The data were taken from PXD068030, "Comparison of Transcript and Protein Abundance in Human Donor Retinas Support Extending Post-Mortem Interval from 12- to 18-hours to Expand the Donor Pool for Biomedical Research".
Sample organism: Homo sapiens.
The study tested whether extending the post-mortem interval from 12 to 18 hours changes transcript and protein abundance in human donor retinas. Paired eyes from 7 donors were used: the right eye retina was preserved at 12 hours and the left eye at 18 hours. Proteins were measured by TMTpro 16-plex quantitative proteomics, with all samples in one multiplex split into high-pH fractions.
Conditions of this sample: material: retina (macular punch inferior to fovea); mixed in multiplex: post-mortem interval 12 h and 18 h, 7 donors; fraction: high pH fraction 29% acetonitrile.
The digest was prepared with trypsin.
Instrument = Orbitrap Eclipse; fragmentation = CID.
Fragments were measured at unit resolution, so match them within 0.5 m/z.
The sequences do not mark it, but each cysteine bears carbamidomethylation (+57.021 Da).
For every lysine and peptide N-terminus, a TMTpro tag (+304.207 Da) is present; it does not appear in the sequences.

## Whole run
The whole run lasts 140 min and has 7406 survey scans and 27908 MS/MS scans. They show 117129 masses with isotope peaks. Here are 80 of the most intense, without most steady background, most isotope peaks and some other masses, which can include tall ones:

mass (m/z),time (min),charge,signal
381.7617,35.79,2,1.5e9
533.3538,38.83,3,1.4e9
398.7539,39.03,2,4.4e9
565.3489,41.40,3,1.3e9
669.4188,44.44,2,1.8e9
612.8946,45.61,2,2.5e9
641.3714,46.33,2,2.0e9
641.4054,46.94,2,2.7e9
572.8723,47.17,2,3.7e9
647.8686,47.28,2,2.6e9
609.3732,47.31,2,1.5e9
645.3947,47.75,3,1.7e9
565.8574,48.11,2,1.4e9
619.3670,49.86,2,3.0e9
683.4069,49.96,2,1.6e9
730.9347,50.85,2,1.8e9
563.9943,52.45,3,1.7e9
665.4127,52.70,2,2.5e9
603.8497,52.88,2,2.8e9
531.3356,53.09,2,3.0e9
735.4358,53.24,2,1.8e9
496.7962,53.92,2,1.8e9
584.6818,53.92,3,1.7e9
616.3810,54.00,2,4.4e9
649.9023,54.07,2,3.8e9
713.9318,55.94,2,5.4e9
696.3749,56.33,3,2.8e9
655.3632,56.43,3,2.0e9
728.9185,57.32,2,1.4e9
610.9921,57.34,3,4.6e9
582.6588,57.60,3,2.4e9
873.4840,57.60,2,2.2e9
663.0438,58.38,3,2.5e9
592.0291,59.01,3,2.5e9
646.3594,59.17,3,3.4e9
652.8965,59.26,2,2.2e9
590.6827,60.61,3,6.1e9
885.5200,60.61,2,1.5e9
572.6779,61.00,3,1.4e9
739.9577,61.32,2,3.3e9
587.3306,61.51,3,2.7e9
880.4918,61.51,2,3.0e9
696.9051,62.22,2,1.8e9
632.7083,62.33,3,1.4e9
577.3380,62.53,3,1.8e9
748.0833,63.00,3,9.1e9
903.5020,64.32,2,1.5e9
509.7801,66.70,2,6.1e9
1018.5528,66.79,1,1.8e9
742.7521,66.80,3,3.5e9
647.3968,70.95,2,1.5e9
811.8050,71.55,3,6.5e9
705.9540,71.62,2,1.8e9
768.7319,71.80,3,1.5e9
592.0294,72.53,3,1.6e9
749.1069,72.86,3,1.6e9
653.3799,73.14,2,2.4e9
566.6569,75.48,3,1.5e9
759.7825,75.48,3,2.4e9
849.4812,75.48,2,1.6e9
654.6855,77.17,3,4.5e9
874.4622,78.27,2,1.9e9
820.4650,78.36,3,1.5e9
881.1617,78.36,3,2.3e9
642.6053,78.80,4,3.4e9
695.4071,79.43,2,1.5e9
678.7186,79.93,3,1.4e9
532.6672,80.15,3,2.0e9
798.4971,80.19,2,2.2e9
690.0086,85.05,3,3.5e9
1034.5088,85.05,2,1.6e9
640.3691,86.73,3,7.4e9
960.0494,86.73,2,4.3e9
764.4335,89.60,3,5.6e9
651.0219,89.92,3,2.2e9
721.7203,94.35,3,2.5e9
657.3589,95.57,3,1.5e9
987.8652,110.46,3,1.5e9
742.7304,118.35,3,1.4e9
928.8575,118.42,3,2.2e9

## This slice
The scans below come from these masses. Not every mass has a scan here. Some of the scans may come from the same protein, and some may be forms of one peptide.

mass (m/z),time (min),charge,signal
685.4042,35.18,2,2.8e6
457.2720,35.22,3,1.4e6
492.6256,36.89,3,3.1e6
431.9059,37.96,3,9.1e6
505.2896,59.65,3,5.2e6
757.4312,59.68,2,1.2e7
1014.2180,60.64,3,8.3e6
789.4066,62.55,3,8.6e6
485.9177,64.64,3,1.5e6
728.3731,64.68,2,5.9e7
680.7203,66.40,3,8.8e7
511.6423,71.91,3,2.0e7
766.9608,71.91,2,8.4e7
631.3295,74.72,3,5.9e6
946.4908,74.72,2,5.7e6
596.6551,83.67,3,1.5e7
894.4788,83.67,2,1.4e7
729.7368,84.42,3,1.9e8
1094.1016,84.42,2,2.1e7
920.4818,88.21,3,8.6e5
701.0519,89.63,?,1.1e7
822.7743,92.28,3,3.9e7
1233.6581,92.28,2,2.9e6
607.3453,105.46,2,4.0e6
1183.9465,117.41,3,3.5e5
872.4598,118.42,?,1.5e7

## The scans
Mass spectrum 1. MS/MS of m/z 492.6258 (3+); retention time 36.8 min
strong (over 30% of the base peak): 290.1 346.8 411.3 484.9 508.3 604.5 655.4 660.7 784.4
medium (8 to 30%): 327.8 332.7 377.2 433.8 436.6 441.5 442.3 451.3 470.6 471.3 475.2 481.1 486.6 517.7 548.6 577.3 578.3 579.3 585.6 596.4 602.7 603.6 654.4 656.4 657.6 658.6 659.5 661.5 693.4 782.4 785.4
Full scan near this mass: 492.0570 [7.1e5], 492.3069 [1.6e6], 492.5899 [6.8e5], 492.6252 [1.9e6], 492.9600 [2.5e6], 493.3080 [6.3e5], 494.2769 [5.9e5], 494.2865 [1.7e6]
Marked peaks:
ion	m/z
b2++	290.1
b3++	346.8
b4++	411.3
b1	442.3
y1	451.3
b5++	484.9
y2	508.3
b2	579.3
y3	655.4
y3 isotope	656.4
y4	784.4
y4 isotope	785.4
Likeliest peptide: HHLEFGK, probability 0.99
Protein: Rod cGMP-specific 3',5'-cyclic phosphodiesterase subunit beta (PDE6B, P35913) (or a close relative)

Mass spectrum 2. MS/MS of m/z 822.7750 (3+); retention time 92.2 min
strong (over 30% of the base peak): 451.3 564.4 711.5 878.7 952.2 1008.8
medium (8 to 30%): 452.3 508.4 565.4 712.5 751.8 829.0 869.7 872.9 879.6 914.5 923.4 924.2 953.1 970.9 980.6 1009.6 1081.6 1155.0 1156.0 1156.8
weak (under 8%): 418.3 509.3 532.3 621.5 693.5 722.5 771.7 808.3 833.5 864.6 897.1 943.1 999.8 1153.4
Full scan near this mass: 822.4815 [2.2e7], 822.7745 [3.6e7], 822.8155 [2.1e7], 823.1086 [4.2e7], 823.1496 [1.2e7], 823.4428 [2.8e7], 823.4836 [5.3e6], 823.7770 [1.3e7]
Marked peaks:
ion	m/z
b1	418.3
y1	451.3
y1 isotope	452.3
b2	532.3
y2	564.4
y2 isotope	565.4
y3	711.5
y3 isotope	712.5
b11++	771.7
b12++	829.0
b5	833.5
b13-H2O++	869.7
b13++	878.7
b14-H2O++	943.1
b14++	952.2
b6	980.6
b15++	1008.8
b7	1081.6
Likeliest peptide: LNGPFFTSEDEDVFLK, probability 0.99
Protein: Rod cGMP-specific 3',5'-cyclic phosphodiesterase subunit beta (PDE6B, P35913)

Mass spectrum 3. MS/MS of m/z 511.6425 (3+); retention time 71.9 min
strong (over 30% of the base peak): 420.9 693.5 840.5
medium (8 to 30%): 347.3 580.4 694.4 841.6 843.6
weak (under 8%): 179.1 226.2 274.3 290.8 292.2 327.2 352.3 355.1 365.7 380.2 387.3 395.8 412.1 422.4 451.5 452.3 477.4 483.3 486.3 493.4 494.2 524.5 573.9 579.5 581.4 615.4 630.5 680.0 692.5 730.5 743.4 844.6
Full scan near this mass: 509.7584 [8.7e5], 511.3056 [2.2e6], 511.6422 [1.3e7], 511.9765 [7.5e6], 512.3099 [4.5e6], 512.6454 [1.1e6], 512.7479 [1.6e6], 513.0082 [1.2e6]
Marked peaks:
ion	m/z
b3++	347.3
y3	387.3
y7++	420.9
b1	452.3
y8++	477.4
y4	486.3
b6++	524.5
b7++	573.9
b2	580.4
b2 isotope	581.4
y5	615.4
b8++	630.5
b9++	680.0
b3	693.5
b3 isotope	694.4
y6	743.4
y7	840.5
y7 isotope	841.6
Likeliest peptide: FQIPQEVLVR, probability 0.99
Protein: Rod cGMP-specific 3',5'-cyclic phosphodiesterase subunit beta (PDE6B, P35913)

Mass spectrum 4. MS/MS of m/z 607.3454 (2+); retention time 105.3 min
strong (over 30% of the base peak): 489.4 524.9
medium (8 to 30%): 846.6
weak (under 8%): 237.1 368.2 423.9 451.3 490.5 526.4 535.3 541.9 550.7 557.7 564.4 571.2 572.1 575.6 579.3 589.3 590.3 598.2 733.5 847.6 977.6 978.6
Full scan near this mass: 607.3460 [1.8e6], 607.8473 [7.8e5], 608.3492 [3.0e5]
Marked peaks:
ion	m/z
y2	237.1
y3	368.2
b4	733.5
b5	846.6
b5 isotope	847.6
b6	977.6
b6 isotope	978.6
Likeliest peptide: ITDVIMAF, probability 0.80
Protein: Myosin-11 (MYH11, P35749), if the peptide is right

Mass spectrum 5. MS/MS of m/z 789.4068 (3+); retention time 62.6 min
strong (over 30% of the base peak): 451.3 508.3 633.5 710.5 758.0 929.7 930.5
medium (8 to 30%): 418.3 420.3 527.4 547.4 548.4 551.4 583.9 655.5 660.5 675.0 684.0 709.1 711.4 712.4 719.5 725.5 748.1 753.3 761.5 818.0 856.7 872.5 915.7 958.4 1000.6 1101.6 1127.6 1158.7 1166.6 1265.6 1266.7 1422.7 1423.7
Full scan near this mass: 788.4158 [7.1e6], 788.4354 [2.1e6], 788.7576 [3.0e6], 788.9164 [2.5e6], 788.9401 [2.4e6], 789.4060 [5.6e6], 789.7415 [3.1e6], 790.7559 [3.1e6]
Marked peaks:
ion	m/z
y1	451.3
y2	508.3
b10++	527.4
b4	547.4
y8++	551.4
b11++	583.9
b12++	633.5
y3	655.5
b13-H2O++	675.0
b13++	684.0
b14-H2O++	710.5
y4	712.4
b14++	719.5
b15++	748.1
b17++	856.7
y5	872.5
b18++ or y6	929.7
y7	1000.6
y8	1101.6
b11	1166.6
b12	1265.6
b12 isotope	1266.7
Likeliest peptide: AGGGGGGDYGLVTAGCGFGK, probability 0.99
Protein: Protein phosphatase PTC7 homolog (PPTC7, Q8NI37)

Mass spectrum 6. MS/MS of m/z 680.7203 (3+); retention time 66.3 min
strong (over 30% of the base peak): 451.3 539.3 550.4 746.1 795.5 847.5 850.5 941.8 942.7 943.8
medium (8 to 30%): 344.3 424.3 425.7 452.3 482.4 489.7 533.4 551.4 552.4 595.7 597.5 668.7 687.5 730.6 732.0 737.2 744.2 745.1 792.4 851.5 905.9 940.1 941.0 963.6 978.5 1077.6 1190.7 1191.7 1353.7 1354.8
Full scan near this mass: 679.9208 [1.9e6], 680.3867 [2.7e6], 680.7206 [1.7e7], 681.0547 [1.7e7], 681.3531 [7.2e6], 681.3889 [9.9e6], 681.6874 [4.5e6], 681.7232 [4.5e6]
Marked peaks:
ion	m/z
y3++	344.3
b5++	424.3
y1	451.3
y1 isotope	452.3
y5++	482.4
b6++	489.7
b2	533.4
b7++	539.3
y2	550.4
y2 isotope	551.4
b8++	595.7
y7++	597.5
y3	687.5
b10++	746.1
b11++	795.5
b5	847.5
y4	850.5
y4 isotope	851.5
y5	963.6
b6	978.5
b7	1077.6
b8	1190.7
b8 isotope	1191.7
b9	1353.7
b9 isotope	1354.8
Likeliest peptide: DIAQDMVLYHVK, probability 0.99
Protein: Rod cGMP-specific 3',5'-cyclic phosphodiesterase subunit beta (PDE6B, P35913)

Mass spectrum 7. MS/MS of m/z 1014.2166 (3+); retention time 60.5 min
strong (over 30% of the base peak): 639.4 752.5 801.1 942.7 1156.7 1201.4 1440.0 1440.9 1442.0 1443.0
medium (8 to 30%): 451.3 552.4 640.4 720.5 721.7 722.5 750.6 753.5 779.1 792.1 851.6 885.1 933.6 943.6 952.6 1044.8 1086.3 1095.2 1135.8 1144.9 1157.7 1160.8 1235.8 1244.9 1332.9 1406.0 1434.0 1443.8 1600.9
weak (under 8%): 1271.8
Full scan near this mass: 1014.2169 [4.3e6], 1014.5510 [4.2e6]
Marked peaks: no assignments
Likeliest peptide: unassigned

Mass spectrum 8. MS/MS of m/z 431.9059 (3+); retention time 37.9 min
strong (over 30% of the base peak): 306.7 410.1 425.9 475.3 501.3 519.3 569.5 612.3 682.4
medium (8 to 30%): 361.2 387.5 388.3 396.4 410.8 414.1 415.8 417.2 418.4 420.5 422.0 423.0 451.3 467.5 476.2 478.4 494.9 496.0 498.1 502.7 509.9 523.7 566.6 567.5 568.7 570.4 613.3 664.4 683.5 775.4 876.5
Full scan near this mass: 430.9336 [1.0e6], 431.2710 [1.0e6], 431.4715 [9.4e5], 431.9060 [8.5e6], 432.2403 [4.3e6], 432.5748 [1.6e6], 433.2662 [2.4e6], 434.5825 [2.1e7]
Marked peaks:
ion	m/z
y4++	306.7
y2	361.2
y5++	388.3
b4++	410.1
precursor-H2O+++	425.9
b5++	467.5
y3	475.3
y3 isotope	476.2
b2	519.3
y4	612.3
y4 isotope	613.3
b3-H2O	664.4
b3	682.4
b3 isotope	683.5
y5	775.4
y6	876.5
Likeliest peptide: ITYHNWR, probability 0.99
Protein: Rod cGMP-specific 3',5'-cyclic phosphodiesterase subunit beta (PDE6B, P35913) (or a close relative)

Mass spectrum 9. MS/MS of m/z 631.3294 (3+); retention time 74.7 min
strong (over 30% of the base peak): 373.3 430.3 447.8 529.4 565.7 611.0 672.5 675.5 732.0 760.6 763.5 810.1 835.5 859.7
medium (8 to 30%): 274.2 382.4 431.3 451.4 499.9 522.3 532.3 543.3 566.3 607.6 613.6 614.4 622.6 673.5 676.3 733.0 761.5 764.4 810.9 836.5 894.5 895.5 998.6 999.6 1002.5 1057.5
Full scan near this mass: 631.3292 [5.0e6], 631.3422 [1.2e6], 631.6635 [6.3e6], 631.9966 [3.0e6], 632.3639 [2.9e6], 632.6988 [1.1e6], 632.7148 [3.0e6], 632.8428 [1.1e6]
Marked peaks:
ion	m/z
y2	274.2
y3	373.3
b4++	382.4
y4	430.3
y4 isotope	431.3
y8++	499.9
b2	522.3
b6++	529.4
y5	543.3
y9++	565.7
b7++	611.0
y6	672.5
y6 isotope	673.5
b8++	675.5
b9++	732.0
b10++	760.6
b4	763.5
b4 isotope	764.4
b11++	810.1
y7	835.5
y7 isotope	836.5
b12++	859.7
b5	894.5
b5 isotope	895.5
y8	998.6
y8 isotope	999.6
b6	1057.5
Likeliest peptide: CGIQMYYELGVVR, probability 0.99
Protein: Rod cGMP-specific 3',5'-cyclic phosphodiesterase subunit beta (PDE6B, P35913)

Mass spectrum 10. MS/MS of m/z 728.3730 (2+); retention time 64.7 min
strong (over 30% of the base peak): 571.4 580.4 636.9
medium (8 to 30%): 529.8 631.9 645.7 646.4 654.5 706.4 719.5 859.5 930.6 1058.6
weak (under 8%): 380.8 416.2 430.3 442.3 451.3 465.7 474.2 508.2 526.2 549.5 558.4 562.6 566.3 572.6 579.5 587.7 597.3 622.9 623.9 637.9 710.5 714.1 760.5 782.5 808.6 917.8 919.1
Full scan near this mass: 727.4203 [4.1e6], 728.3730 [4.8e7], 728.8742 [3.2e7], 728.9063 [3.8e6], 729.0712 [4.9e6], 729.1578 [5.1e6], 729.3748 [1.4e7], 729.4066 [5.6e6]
Marked peaks:
ion	m/z
b1	442.3
y4-H2O	508.2
y4	526.2
b7++	529.8
b8-H2O++	571.4
b8++	580.4
y5	597.3
b9-H2O++	636.9
b3	646.4
precursor-H2O++	719.5
b4	760.5
b5	859.5
b6	930.6
b7	1058.6
Likeliest peptide: HGFNVAQTMF, probability 0.99
Protein: Rod cGMP-specific 3',5'-cyclic phosphodiesterase subunit beta (PDE6B, P35913)

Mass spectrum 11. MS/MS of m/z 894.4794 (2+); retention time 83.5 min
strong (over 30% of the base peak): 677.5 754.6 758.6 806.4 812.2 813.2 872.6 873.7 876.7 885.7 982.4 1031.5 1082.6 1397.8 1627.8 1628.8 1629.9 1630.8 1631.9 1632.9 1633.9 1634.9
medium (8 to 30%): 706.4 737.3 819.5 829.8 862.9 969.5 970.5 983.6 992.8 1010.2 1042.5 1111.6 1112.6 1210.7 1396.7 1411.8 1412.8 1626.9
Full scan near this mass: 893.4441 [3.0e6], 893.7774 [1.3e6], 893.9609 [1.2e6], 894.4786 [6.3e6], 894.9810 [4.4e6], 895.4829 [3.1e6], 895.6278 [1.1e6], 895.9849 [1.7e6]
Marked peaks:
ion	m/z
b3	677.5
y6	706.4
b4	806.4
y7	819.5
precursor-H2O++	885.7
b5	969.5
y8	982.4
y8 isotope	983.6
b6	1082.6
y9	1111.6
y9 isotope	1112.6
y10	1210.7
y11	1396.7
y11 isotope	1397.8
b9	1411.8
Likeliest peptide: SWVEYLSLETTR, probability 0.99
Protein: Rod cGMP-specific 3',5'-cyclic phosphodiesterase subunit beta (PDE6B, P35913)

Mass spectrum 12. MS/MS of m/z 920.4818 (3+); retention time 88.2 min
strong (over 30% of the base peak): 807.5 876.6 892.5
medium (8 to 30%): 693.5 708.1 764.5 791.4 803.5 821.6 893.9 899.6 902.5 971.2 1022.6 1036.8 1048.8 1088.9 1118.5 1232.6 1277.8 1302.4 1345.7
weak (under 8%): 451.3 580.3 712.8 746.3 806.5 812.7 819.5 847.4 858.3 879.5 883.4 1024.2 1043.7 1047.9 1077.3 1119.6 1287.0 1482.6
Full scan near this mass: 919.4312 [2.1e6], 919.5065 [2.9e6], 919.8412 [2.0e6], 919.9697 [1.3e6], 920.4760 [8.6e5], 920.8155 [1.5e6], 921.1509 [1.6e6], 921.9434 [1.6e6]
Marked peaks:
ion	m/z
b10++	708.1
b11++	764.5
b12-H2O++	812.7
y6	819.5
b12++	821.6
b5-NH3	892.5
b15++	971.2
b6	1022.6
b17-H2O++	1077.3
y9	1118.5
y9 isotope	1119.6
y10	1232.6
b9	1277.8
y11	1345.7
y12	1482.6
Likeliest peptide: SLQFELIAAHLNPSDTEEWVR, probability 0.90
Protein: General transcription factor 3C polypeptide 3 (GTF3C3, Q9Y5Q9)

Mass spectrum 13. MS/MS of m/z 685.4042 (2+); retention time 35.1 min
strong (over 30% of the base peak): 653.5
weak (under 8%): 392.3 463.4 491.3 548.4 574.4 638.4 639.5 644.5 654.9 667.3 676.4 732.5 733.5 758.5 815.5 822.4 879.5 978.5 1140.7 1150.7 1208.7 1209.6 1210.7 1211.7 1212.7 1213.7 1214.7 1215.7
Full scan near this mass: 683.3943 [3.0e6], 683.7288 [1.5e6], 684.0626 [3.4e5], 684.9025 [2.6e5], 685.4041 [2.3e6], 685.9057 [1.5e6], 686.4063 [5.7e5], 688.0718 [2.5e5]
Marked peaks:
ion	m/z
b1	392.3
a2	463.4
b2	491.3
y2	548.4
b3	638.4
b3 isotope	639.5
precursor-H2O++	676.4
y4	732.5
y4 isotope	733.5
b5	822.4
y5	879.5
Likeliest peptide: SVM(+15.99)PSPK, probability 0.99
Protein: Tubulin beta-2A chain (TUBB2A, Q13885) (or a close relative)

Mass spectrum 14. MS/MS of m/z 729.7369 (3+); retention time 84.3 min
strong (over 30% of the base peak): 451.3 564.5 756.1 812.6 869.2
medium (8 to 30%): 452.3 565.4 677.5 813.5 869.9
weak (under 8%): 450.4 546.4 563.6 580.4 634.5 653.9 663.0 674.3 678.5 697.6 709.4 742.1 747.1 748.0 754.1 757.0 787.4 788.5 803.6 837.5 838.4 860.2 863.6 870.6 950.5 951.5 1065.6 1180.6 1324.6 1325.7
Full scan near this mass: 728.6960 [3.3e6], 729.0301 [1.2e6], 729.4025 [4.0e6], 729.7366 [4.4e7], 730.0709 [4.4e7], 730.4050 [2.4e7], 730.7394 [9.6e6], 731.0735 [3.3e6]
Marked peaks:
ion	m/z
y1	451.3
y2-H2O	546.4
y2	564.5
y2 isotope	565.4
b2	580.4
b9++	634.5
b10-H2O++	653.9
b10++	663.0
y3	677.5
y3 isotope	678.5
b3	709.4
b11-H2O++	747.1
b11++	756.1
b12-H2O++	803.6
b12++	812.6
b5	837.5
b5 isotope	838.4
y4	863.6
b13++	869.2
b6	950.5
b6 isotope	951.5
b7	1065.6
b8	1180.6
b10	1324.6
b10 isotope	1325.7
Likeliest peptide: FQEGALDDSGWLIK, probability 0.99
Protein: Rod cGMP-specific 3',5'-cyclic phosphodiesterase subunit beta (PDE6B, P35913)

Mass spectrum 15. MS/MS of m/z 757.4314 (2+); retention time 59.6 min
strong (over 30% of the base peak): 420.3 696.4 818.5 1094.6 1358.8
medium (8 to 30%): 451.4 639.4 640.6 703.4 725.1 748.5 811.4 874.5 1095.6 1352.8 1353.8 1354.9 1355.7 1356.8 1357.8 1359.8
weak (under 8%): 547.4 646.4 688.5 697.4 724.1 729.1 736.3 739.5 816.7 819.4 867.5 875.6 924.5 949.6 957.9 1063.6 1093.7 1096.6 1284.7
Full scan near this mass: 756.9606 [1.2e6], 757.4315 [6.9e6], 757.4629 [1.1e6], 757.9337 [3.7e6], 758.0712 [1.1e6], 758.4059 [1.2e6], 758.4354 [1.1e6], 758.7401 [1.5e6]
Marked peaks:
ion	m/z
b1	420.3
y1	451.4
y2-H2O	547.4
y3	696.4
y3 isotope	697.4
b4	703.4
precursor-H2O++	748.5
y4	811.4
b5	818.5
b5 isotope	819.4
y5	924.5
b6	949.6
b7	1063.6
y7	1094.6
y7 isotope	1095.6
Likeliest peptide: N(+0.98)GLLDMNK, probability 0.98
Protein: ERI1 exoribonuclease 3 (ERI3, O43414)

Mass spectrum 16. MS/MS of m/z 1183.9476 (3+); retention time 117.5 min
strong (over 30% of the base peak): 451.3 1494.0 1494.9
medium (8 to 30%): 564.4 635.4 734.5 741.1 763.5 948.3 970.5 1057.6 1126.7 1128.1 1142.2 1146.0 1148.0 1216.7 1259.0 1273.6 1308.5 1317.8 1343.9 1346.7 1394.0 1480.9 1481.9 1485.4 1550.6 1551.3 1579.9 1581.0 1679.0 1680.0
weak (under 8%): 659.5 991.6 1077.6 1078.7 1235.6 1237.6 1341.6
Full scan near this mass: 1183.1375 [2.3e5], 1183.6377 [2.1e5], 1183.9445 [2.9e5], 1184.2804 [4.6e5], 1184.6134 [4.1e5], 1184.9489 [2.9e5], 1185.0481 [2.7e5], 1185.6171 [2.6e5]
Marked peaks:
ion	m/z
y1	451.3
y2	564.4
y3	635.4
b9++	659.5
b4	734.5
b10++	741.1
y4	763.5
b14++	948.3
y6	991.6
b7	1057.6
y8	1235.6
b9	1317.8
y9-H2O	1346.7
b10	1480.9
b10 isotope	1481.9
b23++	1494.0
b24++	1550.6
b11	1579.9
b11 isotope	1581.0
b12	1679.0
b12 isotope	1680.0
Likeliest peptide: GPQM(+15.99)PLIFLYVVDTCMEDEDLQALK, probability 0.99
Protein: Protein transport protein Sec23A (SEC23A, Q15436)

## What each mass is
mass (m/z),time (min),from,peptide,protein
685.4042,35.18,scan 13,SVM(+15.99)PSPK,TUBB2A (or a close relative)
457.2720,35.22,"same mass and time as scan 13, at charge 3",SVM(+15.99)PSPK,TUBB2A (or a close relative)
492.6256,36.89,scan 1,HHLEFGK,PDE6B (or a close relative)
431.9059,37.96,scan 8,ITYHNWR,PDE6B (or a close relative)
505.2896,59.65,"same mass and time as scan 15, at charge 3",N(+0.98)GLLDMNK,ERI3
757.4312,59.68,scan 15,N(+0.98)GLLDMNK,ERI3
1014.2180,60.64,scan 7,unknown,-
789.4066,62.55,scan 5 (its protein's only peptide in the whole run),AGGGGGGDYGLVTAGCGFGK,PPTC7 (rests on one peptide)
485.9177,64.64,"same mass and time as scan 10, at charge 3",HGFNVAQTMF,PDE6B
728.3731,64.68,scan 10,HGFNVAQTMF,PDE6B
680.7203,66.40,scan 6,DIAQDMVLYHVK,PDE6B
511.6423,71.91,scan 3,FQIPQEVLVR,PDE6B
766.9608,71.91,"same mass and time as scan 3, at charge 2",FQIPQEVLVR,PDE6B
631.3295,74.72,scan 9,CGIQMYYELGVVR,PDE6B
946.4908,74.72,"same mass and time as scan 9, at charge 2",CGIQMYYELGVVR,PDE6B
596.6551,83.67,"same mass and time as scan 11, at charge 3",SWVEYLSLETTR,PDE6B
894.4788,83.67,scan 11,SWVEYLSLETTR,PDE6B
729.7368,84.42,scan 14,FQEGALDDSGWLIK,PDE6B
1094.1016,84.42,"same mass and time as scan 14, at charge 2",FQEGALDDSGWLIK,PDE6B
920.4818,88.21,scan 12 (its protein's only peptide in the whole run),SLQFELIAAHLNPSDTEEWVR,GTF3C3 (rests on one peptide)
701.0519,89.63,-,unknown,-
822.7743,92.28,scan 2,LNGPFFTSEDEDVFLK,PDE6B
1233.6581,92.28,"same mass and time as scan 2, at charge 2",LNGPFFTSEDEDVFLK,PDE6B
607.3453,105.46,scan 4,ITDVIMAF (uncertain),"MYH11, if the peptide is right"
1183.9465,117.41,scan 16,GPQM(+15.99)PLIFLYVVDTCMEDEDLQALK,SEC23A
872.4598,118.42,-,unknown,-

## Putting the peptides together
- Scans 1, 2, 3, 6, 8, 9, 10, 11 and 14: 9 peptides of Rod cGMP-specific 3',5'-cyclic phosphodiesterase subunit beta (PDE6B, P35913). These scans cover residues 196-211, 368-381, 446-457, 519-531, 533-542, 554-570, 628-634 and 694-705 of its 854 residues. 2 of the peptides could also come from a close relative.